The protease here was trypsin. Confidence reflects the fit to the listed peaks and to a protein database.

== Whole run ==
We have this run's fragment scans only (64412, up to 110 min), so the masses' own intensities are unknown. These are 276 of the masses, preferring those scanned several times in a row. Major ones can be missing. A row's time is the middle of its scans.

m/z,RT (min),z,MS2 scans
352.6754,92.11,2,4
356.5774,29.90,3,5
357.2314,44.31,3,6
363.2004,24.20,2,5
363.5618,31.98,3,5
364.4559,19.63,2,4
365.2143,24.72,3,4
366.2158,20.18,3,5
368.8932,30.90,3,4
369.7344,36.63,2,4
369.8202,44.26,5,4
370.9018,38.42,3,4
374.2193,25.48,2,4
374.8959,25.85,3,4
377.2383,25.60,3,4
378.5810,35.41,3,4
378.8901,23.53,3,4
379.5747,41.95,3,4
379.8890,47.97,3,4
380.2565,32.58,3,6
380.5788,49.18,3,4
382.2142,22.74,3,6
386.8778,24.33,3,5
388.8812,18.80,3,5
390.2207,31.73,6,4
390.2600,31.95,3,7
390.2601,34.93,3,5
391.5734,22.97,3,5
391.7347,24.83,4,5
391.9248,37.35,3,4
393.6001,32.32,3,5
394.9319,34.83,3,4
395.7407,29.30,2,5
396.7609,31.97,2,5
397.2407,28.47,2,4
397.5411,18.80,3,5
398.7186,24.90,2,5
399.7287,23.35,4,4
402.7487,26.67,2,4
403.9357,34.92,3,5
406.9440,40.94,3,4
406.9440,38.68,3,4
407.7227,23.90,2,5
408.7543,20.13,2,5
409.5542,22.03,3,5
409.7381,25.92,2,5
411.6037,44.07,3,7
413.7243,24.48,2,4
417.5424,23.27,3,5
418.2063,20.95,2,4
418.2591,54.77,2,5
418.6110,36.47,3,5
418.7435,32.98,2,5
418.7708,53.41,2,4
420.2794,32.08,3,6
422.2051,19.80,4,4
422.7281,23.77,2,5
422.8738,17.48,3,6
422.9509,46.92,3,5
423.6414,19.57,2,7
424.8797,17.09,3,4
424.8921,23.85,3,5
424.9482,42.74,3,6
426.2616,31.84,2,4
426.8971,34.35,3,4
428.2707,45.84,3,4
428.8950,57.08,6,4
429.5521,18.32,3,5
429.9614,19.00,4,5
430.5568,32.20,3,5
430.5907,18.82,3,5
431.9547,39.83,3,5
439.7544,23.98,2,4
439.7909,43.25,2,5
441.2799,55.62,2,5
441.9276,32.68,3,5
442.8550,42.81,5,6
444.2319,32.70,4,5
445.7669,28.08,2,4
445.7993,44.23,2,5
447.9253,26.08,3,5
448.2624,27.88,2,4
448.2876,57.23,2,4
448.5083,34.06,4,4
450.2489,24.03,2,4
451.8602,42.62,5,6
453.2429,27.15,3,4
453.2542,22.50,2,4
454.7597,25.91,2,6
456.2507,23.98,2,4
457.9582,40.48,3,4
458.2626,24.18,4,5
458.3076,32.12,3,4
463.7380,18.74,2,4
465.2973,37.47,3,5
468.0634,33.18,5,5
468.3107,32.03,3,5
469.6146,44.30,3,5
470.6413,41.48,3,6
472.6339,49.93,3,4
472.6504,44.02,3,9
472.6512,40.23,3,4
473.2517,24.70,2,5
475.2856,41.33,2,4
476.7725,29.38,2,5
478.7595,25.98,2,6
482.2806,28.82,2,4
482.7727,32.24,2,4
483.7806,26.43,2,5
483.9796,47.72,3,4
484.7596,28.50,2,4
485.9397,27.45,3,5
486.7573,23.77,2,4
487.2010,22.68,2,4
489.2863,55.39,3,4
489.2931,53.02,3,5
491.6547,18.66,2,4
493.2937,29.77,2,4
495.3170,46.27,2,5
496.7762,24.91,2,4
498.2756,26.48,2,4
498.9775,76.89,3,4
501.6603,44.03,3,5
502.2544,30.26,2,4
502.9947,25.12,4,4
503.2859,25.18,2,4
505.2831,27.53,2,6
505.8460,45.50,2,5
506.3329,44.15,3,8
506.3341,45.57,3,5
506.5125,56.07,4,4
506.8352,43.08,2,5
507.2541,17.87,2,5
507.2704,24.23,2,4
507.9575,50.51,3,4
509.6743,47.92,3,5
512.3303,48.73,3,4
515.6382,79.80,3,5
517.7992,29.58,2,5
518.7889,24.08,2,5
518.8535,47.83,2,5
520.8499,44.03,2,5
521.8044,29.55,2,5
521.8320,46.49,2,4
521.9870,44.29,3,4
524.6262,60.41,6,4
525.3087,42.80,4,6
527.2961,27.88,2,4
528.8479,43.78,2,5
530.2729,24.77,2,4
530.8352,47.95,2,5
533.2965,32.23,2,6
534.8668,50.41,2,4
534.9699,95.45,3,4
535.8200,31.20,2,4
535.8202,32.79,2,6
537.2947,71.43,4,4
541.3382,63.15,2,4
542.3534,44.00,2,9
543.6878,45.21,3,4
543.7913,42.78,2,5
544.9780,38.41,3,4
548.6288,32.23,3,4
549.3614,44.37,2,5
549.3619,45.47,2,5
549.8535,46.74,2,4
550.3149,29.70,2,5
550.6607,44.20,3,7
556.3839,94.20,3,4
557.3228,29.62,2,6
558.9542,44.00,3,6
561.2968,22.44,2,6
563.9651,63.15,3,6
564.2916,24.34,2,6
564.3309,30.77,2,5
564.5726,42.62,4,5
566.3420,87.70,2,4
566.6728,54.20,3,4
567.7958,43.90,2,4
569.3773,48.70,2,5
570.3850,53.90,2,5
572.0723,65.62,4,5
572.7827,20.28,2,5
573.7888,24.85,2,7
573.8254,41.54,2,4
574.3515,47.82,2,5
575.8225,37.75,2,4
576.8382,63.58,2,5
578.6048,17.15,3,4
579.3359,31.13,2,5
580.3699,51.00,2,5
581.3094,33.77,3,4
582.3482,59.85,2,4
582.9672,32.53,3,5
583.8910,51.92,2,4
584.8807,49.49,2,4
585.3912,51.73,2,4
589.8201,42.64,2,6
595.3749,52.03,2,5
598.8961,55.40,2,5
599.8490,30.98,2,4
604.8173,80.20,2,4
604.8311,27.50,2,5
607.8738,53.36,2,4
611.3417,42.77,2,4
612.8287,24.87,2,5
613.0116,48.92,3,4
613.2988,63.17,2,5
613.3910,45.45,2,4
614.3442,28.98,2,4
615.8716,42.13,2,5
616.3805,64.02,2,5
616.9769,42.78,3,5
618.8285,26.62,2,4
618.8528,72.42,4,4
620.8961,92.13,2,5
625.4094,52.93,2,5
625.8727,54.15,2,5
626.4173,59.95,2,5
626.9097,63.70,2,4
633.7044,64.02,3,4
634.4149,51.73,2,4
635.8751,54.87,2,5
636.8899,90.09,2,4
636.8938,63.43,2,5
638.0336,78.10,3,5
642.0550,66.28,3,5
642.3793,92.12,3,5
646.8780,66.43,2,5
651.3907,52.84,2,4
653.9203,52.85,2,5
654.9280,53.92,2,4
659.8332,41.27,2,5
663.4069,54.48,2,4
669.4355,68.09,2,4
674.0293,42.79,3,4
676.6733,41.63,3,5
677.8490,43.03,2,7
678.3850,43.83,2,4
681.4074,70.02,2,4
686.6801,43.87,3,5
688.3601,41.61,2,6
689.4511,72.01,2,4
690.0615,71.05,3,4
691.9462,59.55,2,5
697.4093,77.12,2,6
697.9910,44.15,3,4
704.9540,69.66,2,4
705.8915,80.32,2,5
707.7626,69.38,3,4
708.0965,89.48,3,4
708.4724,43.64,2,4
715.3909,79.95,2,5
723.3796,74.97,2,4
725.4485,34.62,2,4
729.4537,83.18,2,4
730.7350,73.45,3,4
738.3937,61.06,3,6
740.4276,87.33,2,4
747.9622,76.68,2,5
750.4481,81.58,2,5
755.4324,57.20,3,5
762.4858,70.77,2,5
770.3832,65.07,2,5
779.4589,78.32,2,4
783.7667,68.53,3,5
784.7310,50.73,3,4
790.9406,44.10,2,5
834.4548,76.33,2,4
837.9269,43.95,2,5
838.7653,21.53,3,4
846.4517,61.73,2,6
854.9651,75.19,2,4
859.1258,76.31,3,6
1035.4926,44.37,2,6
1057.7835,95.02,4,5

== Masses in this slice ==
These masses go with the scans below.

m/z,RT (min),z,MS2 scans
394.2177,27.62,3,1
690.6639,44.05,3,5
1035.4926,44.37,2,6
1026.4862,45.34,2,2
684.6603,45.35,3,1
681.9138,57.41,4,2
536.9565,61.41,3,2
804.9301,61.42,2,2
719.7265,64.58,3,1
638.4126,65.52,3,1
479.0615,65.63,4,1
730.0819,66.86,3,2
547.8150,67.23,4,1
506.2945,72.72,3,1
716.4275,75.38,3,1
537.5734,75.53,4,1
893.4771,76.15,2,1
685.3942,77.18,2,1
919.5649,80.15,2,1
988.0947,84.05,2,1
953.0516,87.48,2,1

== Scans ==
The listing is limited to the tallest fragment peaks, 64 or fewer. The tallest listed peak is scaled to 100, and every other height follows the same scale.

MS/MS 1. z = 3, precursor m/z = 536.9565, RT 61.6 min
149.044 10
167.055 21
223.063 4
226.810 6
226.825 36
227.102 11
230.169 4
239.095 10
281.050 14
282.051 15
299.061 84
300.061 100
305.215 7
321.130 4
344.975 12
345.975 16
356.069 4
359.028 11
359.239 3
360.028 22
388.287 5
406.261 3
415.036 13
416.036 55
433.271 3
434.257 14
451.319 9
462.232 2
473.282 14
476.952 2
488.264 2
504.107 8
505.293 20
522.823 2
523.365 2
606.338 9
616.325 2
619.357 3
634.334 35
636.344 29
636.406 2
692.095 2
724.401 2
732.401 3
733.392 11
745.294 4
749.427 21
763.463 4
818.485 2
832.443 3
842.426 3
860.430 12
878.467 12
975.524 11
Ranking:
1. (+304.21)-EAEPEIYNAIR | 0.99
Fragment annotation:
305.215 whole tag
359.239 y(3)+
406.261 a(1)+
434.257 b(1)+
462.232 internal IYNA
473.282 y(4)+
488.264 y(8)++
505.293 b(2)+
606.338 a(3)+
616.325 b(3)-H2O+
634.334 b(3)+
636.344 y(5)+
732.401 y(6)-NH3+
749.427 y(6)+
842.426 b(5)-H2O+
860.430 b(5)+
878.467 y(7)+
975.524 y(8)+

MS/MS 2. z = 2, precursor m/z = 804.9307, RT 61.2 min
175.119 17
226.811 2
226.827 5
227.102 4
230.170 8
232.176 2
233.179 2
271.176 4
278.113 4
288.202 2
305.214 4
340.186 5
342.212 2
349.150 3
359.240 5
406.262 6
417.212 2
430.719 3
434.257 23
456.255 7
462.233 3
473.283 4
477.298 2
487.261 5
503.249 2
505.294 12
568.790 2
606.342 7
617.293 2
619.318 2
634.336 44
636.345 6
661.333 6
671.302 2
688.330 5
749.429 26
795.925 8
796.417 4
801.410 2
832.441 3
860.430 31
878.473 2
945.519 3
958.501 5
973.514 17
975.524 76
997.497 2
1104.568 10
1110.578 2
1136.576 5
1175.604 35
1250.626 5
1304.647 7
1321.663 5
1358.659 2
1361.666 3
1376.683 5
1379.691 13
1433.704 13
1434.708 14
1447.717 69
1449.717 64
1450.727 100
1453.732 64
Same neutral mass as scan 1, at another charge and at about the same time. Shared peaks include that scan's b(3)+, b(5)+, y(3)+, y(4)+, y(5)+, y(6)+, y(7)+ and y(8)+.
Ranking:
1. (+304.21)-EAEPEIYNAIR | 0.99
Fragment annotation:
175.119 y(1)+
227.102 internal EP
271.176 y(2)-NH3+
278.113 internal YN
288.202 y(2)+
305.214 whole tag
340.186 internal PEI
342.212 y(3)-NH3+
349.150 internal YNA
359.240 y(3)+
406.262 a(1)+
434.257 b(1)+
456.255 y(4)-NH3+
462.233 internal IYNA
473.283 y(4)+
477.298 a(2)+
503.249 internal PEIY
505.294 b(2)+
606.342 a(3)+
617.293 internal PEIYN
619.318 y(5)-NH3+
634.336 b(3)+
636.345 y(5)+
688.330 internal PEIYNA
749.429 y(6)+
795.925 p-H2O++
796.417 p-NH3++
832.441 a(5)+
860.430 b(5)+
878.473 y(7)+
945.519 a(6)+
958.501 y(8)-NH3+
973.514 b(6)+
975.524 y(8)+
1104.568 y(9)+
1136.576 b(7)+
1175.604 y(10)+
1250.626 b(8)+
1321.663 b(9)+

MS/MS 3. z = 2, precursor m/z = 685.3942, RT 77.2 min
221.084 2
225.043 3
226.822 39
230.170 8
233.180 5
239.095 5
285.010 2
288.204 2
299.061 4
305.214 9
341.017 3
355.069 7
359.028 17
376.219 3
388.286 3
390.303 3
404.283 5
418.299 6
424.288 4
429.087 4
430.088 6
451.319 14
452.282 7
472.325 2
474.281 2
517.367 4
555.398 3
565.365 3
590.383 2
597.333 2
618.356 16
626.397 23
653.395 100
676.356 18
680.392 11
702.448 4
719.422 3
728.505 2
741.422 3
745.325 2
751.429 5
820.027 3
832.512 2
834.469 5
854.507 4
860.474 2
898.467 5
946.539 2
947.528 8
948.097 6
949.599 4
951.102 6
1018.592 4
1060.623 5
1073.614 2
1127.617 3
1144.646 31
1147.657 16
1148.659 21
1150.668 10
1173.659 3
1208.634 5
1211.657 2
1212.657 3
Ranking:
1. (+304.21)-FIDAM(+15.99)LAIR | 0.90
Fragment annotation:
288.204 y(2)+
305.214 whole tag
424.288 a(1)+
452.282 b(1)+
472.325 y(4)+
565.365 b(2)+
626.397 y(6)-CH4SO+
653.395 p-CH4SO++
680.392 b(3)+
741.422 y(7)-CH4SO+
751.429 b(4)+
834.469 b(5)-CH4SO+
854.507 y(8)-CH4SO+
898.467 b(5)+
1018.592 b(7)-CH4SO+
Probably mixed in: (+304.21)-ITAEIDIIK(+304.21)K(+304.21) [z=3] - y(1)+ 451.319, b(3)+ 590.383, b(4)+ 719.422, b(5)+ 832.512, b(7)+ 1060.623

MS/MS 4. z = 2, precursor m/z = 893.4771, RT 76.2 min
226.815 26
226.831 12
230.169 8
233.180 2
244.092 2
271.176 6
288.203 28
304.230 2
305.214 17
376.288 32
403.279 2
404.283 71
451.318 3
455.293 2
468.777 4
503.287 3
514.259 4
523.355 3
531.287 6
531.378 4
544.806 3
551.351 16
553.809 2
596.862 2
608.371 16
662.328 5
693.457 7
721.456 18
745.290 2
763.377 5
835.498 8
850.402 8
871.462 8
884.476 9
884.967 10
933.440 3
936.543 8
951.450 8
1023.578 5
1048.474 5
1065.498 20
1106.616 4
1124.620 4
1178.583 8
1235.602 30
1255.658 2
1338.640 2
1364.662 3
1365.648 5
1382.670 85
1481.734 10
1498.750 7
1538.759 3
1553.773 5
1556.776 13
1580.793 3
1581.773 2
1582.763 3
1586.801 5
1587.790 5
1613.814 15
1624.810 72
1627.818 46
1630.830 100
Ranking:
1. (+304.21)-VFGINTSTMGGELR | 0.99
Fragment annotation:
244.092 internal GGE
271.176 y(2)-NH3+
288.203 y(2)+
305.214 whole tag
376.288 a(1)+
404.283 b(1)+
514.259 y(5)-NH3+
523.355 a(2)+
531.287 y(5)+
551.351 b(2)+
608.371 b(3)+
662.328 y(6)+
693.457 a(4)+
721.456 b(4)+
763.377 y(7)+
835.498 b(5)+
850.402 y(8)+
884.476 p-H2O++
884.967 p-NH3++
933.440 y(9)-H2O+
936.543 b(6)+
951.450 y(9)+
1023.578 b(7)+
1048.474 y(10)-NH3+
1065.498 y(10)+
1106.616 b(8)-H2O+
1124.620 b(8)+
1178.583 y(11)+
1235.602 y(12)+
1255.658 b(9)+
1364.662 y(13)-H2O+
1365.648 y(13)-NH3+
1382.670 y(13)+
1481.734 b(12)-NH3+
1498.750 b(12)+

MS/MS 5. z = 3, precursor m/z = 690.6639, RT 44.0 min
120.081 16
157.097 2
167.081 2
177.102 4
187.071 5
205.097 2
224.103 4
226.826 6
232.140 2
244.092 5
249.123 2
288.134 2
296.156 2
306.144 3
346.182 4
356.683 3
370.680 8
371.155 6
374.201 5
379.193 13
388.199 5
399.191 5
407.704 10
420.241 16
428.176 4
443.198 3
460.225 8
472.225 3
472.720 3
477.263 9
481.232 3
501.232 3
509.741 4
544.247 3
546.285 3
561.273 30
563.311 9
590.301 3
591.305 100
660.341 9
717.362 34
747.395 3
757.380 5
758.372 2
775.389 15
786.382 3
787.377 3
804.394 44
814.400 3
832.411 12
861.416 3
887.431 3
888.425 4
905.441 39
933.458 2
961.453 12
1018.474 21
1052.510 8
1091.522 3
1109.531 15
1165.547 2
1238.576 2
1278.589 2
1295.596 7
Ranking:
1. (+304.21)-N(+0.98)GNPSGEGFTSGVTNNGR | 0.99
Fragment annotation:
120.081 Imm-F
157.097 internal GV
177.102 internal GF-CO
187.071 internal GE
205.097 internal GF
232.140 y(2)+
244.092 internal GEG
249.123 internal FT
288.134 internal GFT-H2O
306.144 internal GFT
346.182 y(3)+
371.155 internal PSGE
420.241 b(1)+
428.176 internal PSGEG
443.198 y(4)-NH3+
460.225 y(4)+
477.263 b(2)+
544.247 y(5)-NH3+
561.273 y(5)+
563.311 a(3)+
591.305 b(3)+
660.341 y(6)+
717.362 y(7)+
747.395 a(5)+
757.380 b(5)-H2O+
775.389 b(5)+
786.382 y(8)-H2O+
804.394 y(8)+
814.400 b(6)-H2O+
832.411 b(6)+
887.431 y(9)-H2O+
905.441 y(9)+
933.458 a(7)+
961.453 b(7)+
1018.474 b(8)+
1052.510 y(10)+
1091.522 y(11)-H2O+
1109.531 y(11)+
1165.547 b(9)+
1238.576 y(12)+
1295.596 y(13)+

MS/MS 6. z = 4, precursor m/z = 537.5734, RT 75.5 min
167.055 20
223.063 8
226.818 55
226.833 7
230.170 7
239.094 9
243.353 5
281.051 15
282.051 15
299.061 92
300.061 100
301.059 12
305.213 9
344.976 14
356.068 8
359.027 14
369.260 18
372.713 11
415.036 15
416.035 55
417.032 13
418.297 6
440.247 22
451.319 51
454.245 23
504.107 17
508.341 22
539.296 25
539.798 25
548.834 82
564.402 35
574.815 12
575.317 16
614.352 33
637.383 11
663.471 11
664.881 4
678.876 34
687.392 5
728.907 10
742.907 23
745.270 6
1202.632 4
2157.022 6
Ranking:
1. (+304.21)-K(+304.21)PFDMEQVLK(+304.21) | 0.99
Fragment annotation:
305.213 whole tag
369.260 b(1)++
451.319 y(1)+
548.834 b(4)++
564.402 y(2)+
574.815 y(7)-H2O++
575.317 y(7)-H2O++ iso1
614.352 b(5)++
663.471 y(3)+
678.876 b(6)++
742.907 b(7)++

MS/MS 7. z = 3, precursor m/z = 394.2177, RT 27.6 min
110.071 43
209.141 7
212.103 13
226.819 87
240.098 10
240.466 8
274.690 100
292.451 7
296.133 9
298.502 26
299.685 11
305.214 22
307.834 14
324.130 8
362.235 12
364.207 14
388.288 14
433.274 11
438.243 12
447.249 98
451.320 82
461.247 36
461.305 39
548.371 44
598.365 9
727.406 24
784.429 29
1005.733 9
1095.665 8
Ranking:
1. (+304.21)-GVHEGHVAA | 0.99
Fragment annotation:
110.071 Imm-H
299.685 b(3)++
305.214 whole tag
324.130 internal HEG
362.235 b(1)+
364.207 b(4)++
461.247 b(6)++
461.305 b(2)+
598.365 b(3)+
727.406 b(4)+
784.429 b(5)+

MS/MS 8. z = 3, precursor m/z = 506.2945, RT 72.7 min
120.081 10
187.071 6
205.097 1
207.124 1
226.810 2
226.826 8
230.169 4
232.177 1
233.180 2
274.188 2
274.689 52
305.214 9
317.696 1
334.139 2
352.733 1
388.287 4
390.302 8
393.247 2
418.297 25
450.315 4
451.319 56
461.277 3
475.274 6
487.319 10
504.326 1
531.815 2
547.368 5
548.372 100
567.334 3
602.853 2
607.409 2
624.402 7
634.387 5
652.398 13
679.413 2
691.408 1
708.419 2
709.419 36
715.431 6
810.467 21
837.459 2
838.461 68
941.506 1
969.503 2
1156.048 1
Ranking:
1. (+304.21)-ISFGEMPK(+304.21) | 0.99
Fragment annotation:
120.081 Imm-F
187.071 internal GE
205.097 internal FG
274.689 y(2)++
305.214 whole tag
334.139 internal FGE
390.302 a(1)+
418.297 b(1)+
451.319 y(1)+
487.319 b(2)-H2O+
548.372 y(2)+
624.402 a(3)+
634.387 b(3)-H2O+
652.398 b(3)+
679.413 y(3)+
691.408 b(4)-H2O+
709.419 b(4)+
810.467 a(5)+
838.461 b(5)+
941.506 a(6)+
969.503 b(6)+

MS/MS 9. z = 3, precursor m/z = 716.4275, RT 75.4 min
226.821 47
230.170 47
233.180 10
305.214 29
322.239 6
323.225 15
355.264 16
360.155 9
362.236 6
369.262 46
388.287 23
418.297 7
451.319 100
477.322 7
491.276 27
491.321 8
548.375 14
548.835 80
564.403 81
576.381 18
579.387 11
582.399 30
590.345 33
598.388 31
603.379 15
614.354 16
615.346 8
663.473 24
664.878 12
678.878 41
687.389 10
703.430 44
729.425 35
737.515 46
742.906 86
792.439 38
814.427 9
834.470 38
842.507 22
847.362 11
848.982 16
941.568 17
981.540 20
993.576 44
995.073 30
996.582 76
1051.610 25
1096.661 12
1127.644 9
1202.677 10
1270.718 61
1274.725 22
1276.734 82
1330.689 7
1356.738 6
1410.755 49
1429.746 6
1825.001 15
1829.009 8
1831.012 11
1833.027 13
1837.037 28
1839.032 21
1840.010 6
Same neutral mass as scan 6, in a different charge state and at about the same time. Recurring here: that scan's b(1)++, b(4)++, b(5)++, b(6)++, b(7)++, y(1)+, y(2)+ and y(3)+.
Ranking:
1. (+304.21)-K(+304.21)PFDMEQVLK(+304.21) | 0.99
Fragment annotation:
305.214 whole tag
360.155 internal PFD
369.262 b(1)++
451.319 y(1)+
491.321 b(3)++
548.835 b(4)++
564.403 y(2)+
614.354 b(5)++
663.473 y(3)+
678.878 b(6)++
737.515 b(1)+
742.906 b(7)++
792.439 b(8)++
848.982 b(9)++
1051.610 y(6)+
1096.661 b(4)+
1356.738 b(6)+
1410.755 y(9)+

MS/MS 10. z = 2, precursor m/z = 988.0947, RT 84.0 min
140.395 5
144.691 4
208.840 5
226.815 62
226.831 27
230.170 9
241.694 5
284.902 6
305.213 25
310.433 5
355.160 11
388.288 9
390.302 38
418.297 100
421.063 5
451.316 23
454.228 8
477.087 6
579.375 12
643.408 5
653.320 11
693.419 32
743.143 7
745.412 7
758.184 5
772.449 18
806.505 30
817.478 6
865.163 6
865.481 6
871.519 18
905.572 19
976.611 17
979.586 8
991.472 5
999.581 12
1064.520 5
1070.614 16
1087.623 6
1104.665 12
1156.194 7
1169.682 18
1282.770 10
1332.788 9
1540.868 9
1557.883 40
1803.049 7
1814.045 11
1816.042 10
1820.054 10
Ranking:
1. (+304.21)-LPQEVQAVLNQK(+304.21) | 0.99
Fragment annotation:
305.213 whole tag
355.160 internal PQE
390.302 a(1)+
418.297 b(1)+
451.316 y(1)+
454.228 internal PQEV
579.375 y(2)+
643.408 b(3)+
653.320 internal PQEVQA
693.419 y(3)+
772.449 b(4)+
806.505 y(4)+
871.519 b(5)+
905.572 y(5)+
976.611 y(6)+
979.586 p-NH3++
999.581 b(6)+
1070.614 b(7)+
1104.665 y(7)+
1169.682 b(8)+
1282.770 b(9)+
1332.788 y(9)+
1540.868 y(11)-NH3+
1557.883 y(11)+

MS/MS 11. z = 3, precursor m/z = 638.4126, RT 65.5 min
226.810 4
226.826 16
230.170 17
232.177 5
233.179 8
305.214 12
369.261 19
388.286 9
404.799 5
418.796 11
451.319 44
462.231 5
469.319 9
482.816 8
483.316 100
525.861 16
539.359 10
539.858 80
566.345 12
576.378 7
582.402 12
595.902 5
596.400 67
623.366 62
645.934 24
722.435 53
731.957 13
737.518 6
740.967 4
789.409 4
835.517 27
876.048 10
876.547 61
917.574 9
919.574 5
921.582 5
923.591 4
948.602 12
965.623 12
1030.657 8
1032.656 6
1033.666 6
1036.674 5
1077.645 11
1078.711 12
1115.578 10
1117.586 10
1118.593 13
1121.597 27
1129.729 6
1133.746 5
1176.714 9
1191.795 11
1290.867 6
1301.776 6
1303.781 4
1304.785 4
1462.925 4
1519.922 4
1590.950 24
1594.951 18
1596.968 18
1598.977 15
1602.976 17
Ranking:
1. (+304.21)-K(+304.21)VEIIVGDK(+304.21) | 0.99
Fragment annotation:
305.214 whole tag
369.261 b(1)++
418.796 b(2)++
451.319 y(1)+
483.316 b(3)++
539.858 b(4)++
566.345 y(2)+
596.400 b(5)++
623.366 y(3)+
645.934 b(6)++
722.435 y(4)+
731.957 b(8)++
737.518 b(1)+
835.517 y(5)+
948.602 y(6)+
965.623 b(3)+
1077.645 y(7)+
1078.711 b(4)+
1176.714 y(8)+
1191.795 b(5)+
1290.867 b(6)+

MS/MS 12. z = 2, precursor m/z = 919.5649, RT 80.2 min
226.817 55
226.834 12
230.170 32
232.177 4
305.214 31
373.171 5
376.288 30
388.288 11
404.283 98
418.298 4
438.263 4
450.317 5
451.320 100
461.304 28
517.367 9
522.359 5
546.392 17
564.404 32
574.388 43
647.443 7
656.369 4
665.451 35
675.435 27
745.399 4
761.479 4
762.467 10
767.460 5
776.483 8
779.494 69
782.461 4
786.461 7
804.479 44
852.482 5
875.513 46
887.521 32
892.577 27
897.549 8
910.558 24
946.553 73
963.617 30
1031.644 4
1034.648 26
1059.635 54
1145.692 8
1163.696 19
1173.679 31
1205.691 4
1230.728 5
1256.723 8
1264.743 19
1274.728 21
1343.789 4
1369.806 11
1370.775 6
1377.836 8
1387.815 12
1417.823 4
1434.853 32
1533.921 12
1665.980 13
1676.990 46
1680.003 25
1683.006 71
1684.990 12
Ranking:
1. (+304.21)-VGLTEAAINTLK(+304.21) | 0.99
Fragment annotation:
305.214 whole tag
373.171 internal TEAA
376.288 a(1)+
404.283 b(1)+
451.320 y(1)+
461.304 b(2)+
546.392 a(3)+
564.404 y(2)+
574.388 b(3)+
647.443 y(3)-H2O+
665.451 y(3)+
675.435 b(4)+
761.479 y(4)-H2O+
762.467 y(4)-NH3+
776.483 a(5)+
779.494 y(4)+
786.461 b(5)-H2O+
804.479 b(5)+
875.513 b(6)+
892.577 y(5)+
910.558 p-H2O++
946.553 b(7)+
963.617 y(6)+
1031.644 a(8)+
1034.648 y(7)+
1059.635 b(8)+
1145.692 y(8)-H2O+
1163.696 y(8)+
1173.679 b(9)+
1256.723 b(10)-H2O+
1264.743 y(9)+
1274.728 b(10)+
1369.806 b(11)-H2O+
1370.775 b(11)-NH3+
1377.836 y(10)+
1387.815 b(11)+
1417.823 y(11)-NH3+
1434.853 y(11)+

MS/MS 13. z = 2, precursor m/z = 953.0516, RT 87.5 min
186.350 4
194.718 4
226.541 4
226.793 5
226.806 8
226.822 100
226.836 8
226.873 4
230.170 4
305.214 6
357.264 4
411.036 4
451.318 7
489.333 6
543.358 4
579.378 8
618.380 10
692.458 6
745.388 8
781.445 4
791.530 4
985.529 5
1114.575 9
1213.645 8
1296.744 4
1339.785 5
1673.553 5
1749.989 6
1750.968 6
Ranking:
1. (+304.21)-ALEYFGEVLQK(+304.21) | 0.99
Fragment annotation:
305.214 whole tag
451.318 y(1)+
489.333 b(2)+
579.378 y(2)+
618.380 b(3)+
692.458 y(3)+
781.445 b(4)+
791.530 y(4)+
985.529 b(6)+
1114.575 b(7)+
1213.645 b(8)+

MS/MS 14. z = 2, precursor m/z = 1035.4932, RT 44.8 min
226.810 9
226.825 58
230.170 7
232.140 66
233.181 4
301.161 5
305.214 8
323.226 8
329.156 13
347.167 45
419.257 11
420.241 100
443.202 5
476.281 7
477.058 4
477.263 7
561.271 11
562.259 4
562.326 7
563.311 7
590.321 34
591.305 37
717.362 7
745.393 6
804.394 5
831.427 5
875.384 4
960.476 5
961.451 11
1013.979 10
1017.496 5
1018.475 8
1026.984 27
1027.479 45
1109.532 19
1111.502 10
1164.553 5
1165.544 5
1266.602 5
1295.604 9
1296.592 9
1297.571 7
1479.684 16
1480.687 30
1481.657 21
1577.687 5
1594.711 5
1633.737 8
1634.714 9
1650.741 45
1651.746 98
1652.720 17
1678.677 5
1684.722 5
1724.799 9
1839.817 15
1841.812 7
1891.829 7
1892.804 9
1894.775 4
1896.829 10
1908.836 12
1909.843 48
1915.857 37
Same neutral mass as scan 5, in a different charge state. Shared peaks include scan 5's b(8)+, b(9)+, y(2)+, y(5)+, y(7)+, y(8)+, y(11)+ and y(13)+.
Ranking:
1. (+304.21)-N(+0.98)GNPSGEGFTSGVTNNGR | 0.85
2. (+304.21)-NGN(+0.98)PSGEGFTSGVTNNGR | 0.10
Fragment annotation, taking the likeliest candidate:
232.140 y(2)+
305.214 whole tag
329.156 y(3)-NH3+
420.241 b(1)+
443.202 y(4)-NH3+
477.263 b(2)+
561.271 y(5)+
563.311 a(3)+
591.305 b(3)+
717.362 y(7)+
804.394 y(8)+
961.451 b(7)+
1018.475 b(8)+
1026.984 p-NH3++
1027.479 p-NH3++ iso1
1109.532 y(11)+
1165.544 b(9)+
1266.602 b(10)+
1295.604 y(13)+
1479.684 y(15)+
1650.741 y(17)+
1724.799 b(15)+

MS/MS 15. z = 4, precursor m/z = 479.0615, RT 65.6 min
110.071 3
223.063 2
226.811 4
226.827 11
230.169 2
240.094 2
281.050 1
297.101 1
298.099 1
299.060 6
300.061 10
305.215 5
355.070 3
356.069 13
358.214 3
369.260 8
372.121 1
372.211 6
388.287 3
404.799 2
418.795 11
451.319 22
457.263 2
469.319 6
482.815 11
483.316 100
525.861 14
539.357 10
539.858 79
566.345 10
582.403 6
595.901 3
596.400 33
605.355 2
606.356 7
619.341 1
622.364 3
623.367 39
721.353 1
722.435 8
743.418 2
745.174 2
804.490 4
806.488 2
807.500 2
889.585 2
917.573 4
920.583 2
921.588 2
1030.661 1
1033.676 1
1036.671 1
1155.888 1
Same neutral mass as scan 11, in a different charge state and at about the same time. Recurring here: that scan's b(2)++, b(3)++, b(4)++, b(5)++, y(1)+, y(2)+, y(3)+ and y(4)+.
Ranking:
1. (+304.21)-K(+304.21)VEIIVGDK(+304.21) | 0.99
Fragment annotation:
305.215 whole tag
369.260 b(1)++
418.795 b(2)++
451.319 y(1)+
483.316 b(3)++
539.858 b(4)++
566.345 y(2)+
596.400 b(5)++
605.355 y(3)-H2O+
623.367 y(3)+
722.435 y(4)+

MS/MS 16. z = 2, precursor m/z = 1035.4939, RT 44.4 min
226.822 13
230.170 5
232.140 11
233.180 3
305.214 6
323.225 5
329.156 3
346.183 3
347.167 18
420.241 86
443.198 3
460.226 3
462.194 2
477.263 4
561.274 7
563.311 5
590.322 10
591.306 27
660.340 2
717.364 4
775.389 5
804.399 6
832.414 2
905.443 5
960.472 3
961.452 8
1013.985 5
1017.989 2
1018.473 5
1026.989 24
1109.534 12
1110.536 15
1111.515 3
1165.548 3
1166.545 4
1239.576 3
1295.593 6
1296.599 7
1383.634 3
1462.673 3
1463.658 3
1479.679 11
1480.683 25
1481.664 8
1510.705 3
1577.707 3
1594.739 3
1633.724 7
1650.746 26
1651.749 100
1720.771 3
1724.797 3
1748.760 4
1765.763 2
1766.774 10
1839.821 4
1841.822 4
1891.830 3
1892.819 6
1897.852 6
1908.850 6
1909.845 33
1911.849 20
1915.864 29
Same precursor as scan 14 and at about the same time. The peaks in common include that scan's y(2)+, y(5)+, y(7)+, y(8)+, y(11)+, y(13)+, y(15)+ and y(17)+.
Ranking:
1. (+304.21)-N(+0.98)GNPSGEGFTSGVTNNGR | 0.99
Fragment annotation:
232.140 y(2)+
305.214 whole tag
329.156 y(3)-NH3+
346.183 y(3)+
420.241 b(1)+
443.198 y(4)-NH3+
460.226 y(4)+
477.263 b(2)+
561.274 y(5)+
563.311 a(3)+
591.306 b(3)+
660.340 y(6)+
717.364 y(7)+
775.389 b(5)+
804.399 y(8)+
832.414 b(6)+
905.443 y(9)+
961.452 b(7)+
1018.473 b(8)+
1026.989 p-NH3++
1109.534 y(11)+
1110.536 y(11)+ iso1
1165.548 b(9)+
1166.545 b(9)+ iso1
1295.593 y(13)+
1296.599 y(13)+ iso1
1479.679 y(15)+
1633.724 y(17)-NH3+
1650.746 y(17)+
1724.797 b(15)+

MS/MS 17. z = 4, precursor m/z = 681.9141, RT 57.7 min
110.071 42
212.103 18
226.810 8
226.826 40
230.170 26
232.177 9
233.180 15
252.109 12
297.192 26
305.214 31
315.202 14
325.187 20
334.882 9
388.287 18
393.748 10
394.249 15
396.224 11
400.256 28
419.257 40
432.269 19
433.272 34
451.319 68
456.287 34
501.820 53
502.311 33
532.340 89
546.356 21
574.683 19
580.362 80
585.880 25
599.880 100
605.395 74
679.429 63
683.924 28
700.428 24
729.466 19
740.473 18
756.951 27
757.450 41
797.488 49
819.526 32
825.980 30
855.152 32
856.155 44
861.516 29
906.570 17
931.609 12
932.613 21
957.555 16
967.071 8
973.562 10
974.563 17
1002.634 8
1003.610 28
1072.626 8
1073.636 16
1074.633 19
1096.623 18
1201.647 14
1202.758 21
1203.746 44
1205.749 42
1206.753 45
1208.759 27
Ranking:
1. (+304.21)-HQK(+304.21)PVPALNQPGGIVEK(+304.21) | 0.99
Fragment annotation:
110.071 Imm-H
212.103 internal PGG
305.214 whole tag
325.187 internal PGGI
334.882 b(3)+++
396.224 internal PALN
400.256 b(5)+++
451.319 y(1)+
456.287 b(7)+++
501.820 b(3)++
502.311 y(7)++
574.683 b(10)+++
580.362 y(2)+
599.880 b(5)++
679.429 y(3)+
683.924 b(7)++
740.473 b(8)++
797.488 b(9)++
861.516 b(10)++
967.071 b(13)++
1002.634 b(3)+
1003.610 y(7)+

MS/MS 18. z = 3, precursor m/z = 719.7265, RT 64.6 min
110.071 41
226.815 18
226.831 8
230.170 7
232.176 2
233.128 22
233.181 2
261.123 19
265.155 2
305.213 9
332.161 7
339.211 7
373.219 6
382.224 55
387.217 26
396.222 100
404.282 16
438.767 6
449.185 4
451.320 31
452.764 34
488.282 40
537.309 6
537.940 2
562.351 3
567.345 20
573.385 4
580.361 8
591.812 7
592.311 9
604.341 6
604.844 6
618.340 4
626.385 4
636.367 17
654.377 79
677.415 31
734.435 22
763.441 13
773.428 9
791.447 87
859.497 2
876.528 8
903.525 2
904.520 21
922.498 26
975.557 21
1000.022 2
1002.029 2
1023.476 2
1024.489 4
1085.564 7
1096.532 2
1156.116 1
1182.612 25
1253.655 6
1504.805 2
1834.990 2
Ranking:
1. (+304.21)-VYSHIAPYMGGPEK(+304.21) | 0.99
Fragment annotation:
110.071 Imm-H
233.128 internal PY-CO
261.123 internal PY
305.213 whole tag
332.161 internal APY
339.211 y(3)++
387.217 b(4)-H2O++
396.222 b(4)++
404.282 b(1)+
449.185 internal PYMG
451.320 y(1)+
452.764 b(5)++
488.282 b(6)++
562.351 y(2)-H2O+
567.345 b(2)+
580.361 y(2)+
591.812 y(8)++
592.311 y(8)++ iso1
618.340 b(8)++
626.385 a(3)+
636.367 b(3)-H2O+
654.377 b(3)+
677.415 y(3)+
734.435 y(4)+
773.428 b(4)-H2O+
876.528 a(5)+
904.520 b(5)+
922.498 y(6)+
975.557 b(6)+
1085.564 y(7)+
1182.612 y(8)+
1253.655 y(9)+

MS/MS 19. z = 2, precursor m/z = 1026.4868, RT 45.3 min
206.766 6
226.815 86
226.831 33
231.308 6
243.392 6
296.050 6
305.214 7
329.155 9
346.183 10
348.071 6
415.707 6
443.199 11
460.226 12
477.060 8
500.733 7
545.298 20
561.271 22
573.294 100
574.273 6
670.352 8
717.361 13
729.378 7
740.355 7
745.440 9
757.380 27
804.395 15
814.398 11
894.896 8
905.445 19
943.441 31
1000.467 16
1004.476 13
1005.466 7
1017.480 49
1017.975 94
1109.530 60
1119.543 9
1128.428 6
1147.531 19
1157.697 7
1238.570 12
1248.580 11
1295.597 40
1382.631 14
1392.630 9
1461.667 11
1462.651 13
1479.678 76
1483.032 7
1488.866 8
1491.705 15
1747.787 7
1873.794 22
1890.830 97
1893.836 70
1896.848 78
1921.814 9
Ranking:
1. (+304.21)-N(-17.03)GNPSGEGFTSGVTNNGR | 0.35
2. (+304.21)-NGN(-17.03)PSGEGFTSGVTNNGR | 0.35
Fragment annotation, taking the likeliest candidate:
305.214 whole tag
329.155 y(3)-NH3+
346.183 y(3)+
443.199 y(4)-NH3+
460.226 y(4)+
545.298 a(3)+
561.271 y(5)+
573.294 b(3)+
670.352 b(4)+
717.361 y(7)+
757.380 b(5)+
804.395 y(8)+
814.398 b(6)+
905.445 y(9)+
943.441 b(7)+
1000.467 b(8)+
1017.480 p-H2O++
1017.975 p-NH3++
1109.530 y(11)+
1119.543 a(9)+
1147.531 b(9)+
1238.570 y(12)+
1248.580 b(10)+
1295.597 y(13)+
1382.631 y(14)+
1392.630 b(12)+
1461.667 y(15)-H2O+
1462.651 y(15)-NH3+
1479.678 y(15)+
1491.705 b(13)+

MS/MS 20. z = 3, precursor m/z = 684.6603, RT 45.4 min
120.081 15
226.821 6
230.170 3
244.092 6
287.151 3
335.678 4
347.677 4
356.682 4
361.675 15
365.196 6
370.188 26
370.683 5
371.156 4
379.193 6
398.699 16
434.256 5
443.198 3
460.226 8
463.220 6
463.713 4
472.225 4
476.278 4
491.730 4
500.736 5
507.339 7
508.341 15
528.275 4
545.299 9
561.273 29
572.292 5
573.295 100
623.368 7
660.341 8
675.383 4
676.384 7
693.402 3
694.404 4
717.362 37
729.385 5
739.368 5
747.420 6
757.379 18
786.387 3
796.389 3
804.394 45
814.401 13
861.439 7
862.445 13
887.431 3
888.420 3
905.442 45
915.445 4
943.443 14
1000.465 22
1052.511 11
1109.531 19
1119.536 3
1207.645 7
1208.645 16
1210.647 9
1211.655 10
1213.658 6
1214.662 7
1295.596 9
Compared with scan 5, this peptide measures about 18.01 Da lighter. Shared peaks include scan 5's y(5)+, y(6)+, y(7)+, y(8)+, y(9)+, y(10)+, y(11)+ and y(13)+. Moved by the same mass: scan 5's b(3)+ to 573.295, b(5)+ to 757.379, b(6)+ to 814.401, b(7)+ to 943.443, b(8)+ to 1000.465.
Ranking:
1. (+304.21)-NGN(-17.03)PSGEGFTSGVTNNGR | 0.70
2. (+304.21)-N(-17.03)GNPSGEGFTSGVTNNGR | 0.05
Fragment annotation, taking the likeliest candidate:
120.081 Imm-F
244.092 internal GEG
371.156 internal PSGE
443.198 y(4)-NH3+
460.226 y(4)+
476.278 b(2)+
545.299 a(3)+
561.273 y(5)+
573.295 b(3)+
660.341 y(6)+
717.362 y(7)+
729.385 a(5)+
739.368 b(5)-H2O+
757.379 b(5)+
786.387 y(8)-H2O+
796.389 b(6)-H2O+
804.394 y(8)+
814.401 b(6)+
887.431 y(9)-H2O+
888.420 y(9)-NH3+
905.442 y(9)+
915.445 a(7)+
943.443 b(7)+
1000.465 b(8)+
1052.511 y(10)+
1109.531 y(11)+
1295.596 y(13)+

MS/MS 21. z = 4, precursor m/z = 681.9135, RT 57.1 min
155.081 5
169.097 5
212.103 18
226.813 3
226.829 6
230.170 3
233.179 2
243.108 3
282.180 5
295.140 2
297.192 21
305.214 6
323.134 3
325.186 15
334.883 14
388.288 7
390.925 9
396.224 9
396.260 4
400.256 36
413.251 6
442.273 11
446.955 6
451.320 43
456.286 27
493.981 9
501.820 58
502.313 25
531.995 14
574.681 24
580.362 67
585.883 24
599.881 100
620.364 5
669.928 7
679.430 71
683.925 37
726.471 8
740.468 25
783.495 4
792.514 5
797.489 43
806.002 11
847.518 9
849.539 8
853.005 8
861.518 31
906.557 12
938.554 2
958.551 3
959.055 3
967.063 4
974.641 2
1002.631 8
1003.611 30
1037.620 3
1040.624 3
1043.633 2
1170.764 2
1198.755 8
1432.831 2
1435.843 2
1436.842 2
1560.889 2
Same precursor as scan 17. Recurring here: scan 17's b(10)++, b(10)+++, b(13)++, y(1)+, y(2)+, y(3)+, y(7)+ and y(7)++.
Ranking:
1. (+304.21)-HQK(+304.21)PVPALNQPGGIVEK(+304.21) | 0.99
Fragment annotation:
155.081 internal PG
169.097 internal PA
212.103 internal PGG
243.108 internal NQ
282.180 internal PAL
305.214 whole tag
325.186 internal PGGI
334.883 b(3)+++
396.224 internal PALN
400.256 b(5)+++
442.273 b(1)+
451.320 y(1)+
456.286 b(7)+++
493.981 b(8)+++
501.820 b(3)++
502.313 y(7)++
531.995 b(9)+++
574.681 b(10)+++
580.362 y(2)+
599.881 b(5)++
679.430 y(3)+
683.925 b(7)++
740.468 b(8)++
792.514 y(4)+
797.489 b(9)++
849.539 y(5)+
853.005 b(10)-NH3++
861.518 b(10)++
906.557 y(6)+
938.554 b(12)++
958.551 b(13)-NH3++
959.055 b(13)-NH3++ iso1
967.063 b(13)++
974.641 a(3)+
1002.631 b(3)+
1003.611 y(7)+
1170.764 a(5)+
1198.755 b(5)+

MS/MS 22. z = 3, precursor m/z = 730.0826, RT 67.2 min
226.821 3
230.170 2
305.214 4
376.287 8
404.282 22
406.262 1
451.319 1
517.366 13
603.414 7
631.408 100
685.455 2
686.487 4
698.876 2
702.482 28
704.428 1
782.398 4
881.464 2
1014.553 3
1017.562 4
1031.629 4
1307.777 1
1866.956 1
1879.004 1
Ranking:
1. (+304.21)-TFNDVYIPNVNRK(+304.21) | 0.90
Fragment annotation:
305.214 whole tag
406.262 b(1)+
451.319 y(1)+
704.428 y(3)-NH3+
782.398 b(4)+
881.464 b(5)+
1031.629 y(6)+
1307.777 y(8)+

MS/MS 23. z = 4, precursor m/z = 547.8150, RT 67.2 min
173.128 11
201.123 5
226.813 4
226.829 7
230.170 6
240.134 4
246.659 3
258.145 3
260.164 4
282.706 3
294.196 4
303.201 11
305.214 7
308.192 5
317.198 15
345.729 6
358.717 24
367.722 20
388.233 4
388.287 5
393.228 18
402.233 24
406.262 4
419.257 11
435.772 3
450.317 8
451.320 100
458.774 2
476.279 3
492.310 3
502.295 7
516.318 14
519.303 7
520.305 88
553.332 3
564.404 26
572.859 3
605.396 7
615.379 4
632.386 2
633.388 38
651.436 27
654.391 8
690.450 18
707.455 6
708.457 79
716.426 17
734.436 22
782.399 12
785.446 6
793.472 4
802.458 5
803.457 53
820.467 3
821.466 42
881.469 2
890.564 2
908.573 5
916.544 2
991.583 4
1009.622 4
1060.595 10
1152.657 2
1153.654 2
The same neutral mass as scan 22, in a different charge state and at about the same time. Shared peaks include scan 22's b(1)+, b(4)+, b(5)+ and y(1)+.
Ranking:
1. (+304.21)-TFNDVYIPNVNRK(+304.21) | 0.99
Fragment annotation:
305.214 whole tag
406.262 b(1)+
451.320 y(1)+
516.318 y(6)++
553.332 b(2)+
572.859 y(7)++
654.391 y(8)++
782.399 b(4)+
881.469 b(5)+
Probably mixed in: (+304.21)-NTITSIGSLK(+304.21) [z=3] - b(2)+ 520.305, y(2)+ 564.404, b(3)+ 633.388, y(3)+ 651.436, y(4)+ 708.457, b(4)+ 734.436, b(5)+ 821.466, y(6)+ 908.573, y(7)+ 1009.622

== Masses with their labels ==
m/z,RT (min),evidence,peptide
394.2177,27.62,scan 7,(+304.21)-GVHEGHVAA
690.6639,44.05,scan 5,(+304.21)-N(+0.98)GNPSGEGFTSGVTNNGR
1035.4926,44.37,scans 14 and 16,(+304.21)-N(+0.98)GNPSGEGFTSGVTNNGR
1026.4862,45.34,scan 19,(+304.21)-N(-17.03)GNPSGEGFTSGVTNNGR (only a guess)
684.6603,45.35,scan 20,(+304.21)-NGN(-17.03)PSGEGFTSGVTNNGR (uncertain)
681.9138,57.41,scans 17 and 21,(+304.21)-HQK(+304.21)PVPALNQPGGIVEK(+304.21)
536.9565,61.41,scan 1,(+304.21)-EAEPEIYNAIR
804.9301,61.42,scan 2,(+304.21)-EAEPEIYNAIR
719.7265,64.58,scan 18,(+304.21)-VYSHIAPYMGGPEK(+304.21)
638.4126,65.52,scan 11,(+304.21)-K(+304.21)VEIIVGDK(+304.21)
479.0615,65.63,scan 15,(+304.21)-K(+304.21)VEIIVGDK(+304.21)
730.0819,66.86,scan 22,(+304.21)-TFNDVYIPNVNRK(+304.21)
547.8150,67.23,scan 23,(+304.21)-TFNDVYIPNVNRK(+304.21)
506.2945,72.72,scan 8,(+304.21)-ISFGEMPK(+304.21)
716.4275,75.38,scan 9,(+304.21)-K(+304.21)PFDMEQVLK(+304.21)
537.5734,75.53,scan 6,(+304.21)-K(+304.21)PFDMEQVLK(+304.21)
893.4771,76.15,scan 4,(+304.21)-VFGINTSTMGGELR
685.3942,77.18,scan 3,(+304.21)-FIDAM(+15.99)LAIR
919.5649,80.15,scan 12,(+304.21)-VGLTEAAINTLK(+304.21)
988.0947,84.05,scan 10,(+304.21)-LPQEVQAVLNQK(+304.21)
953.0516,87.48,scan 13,(+304.21)-ALEYFGEVLQK(+304.21)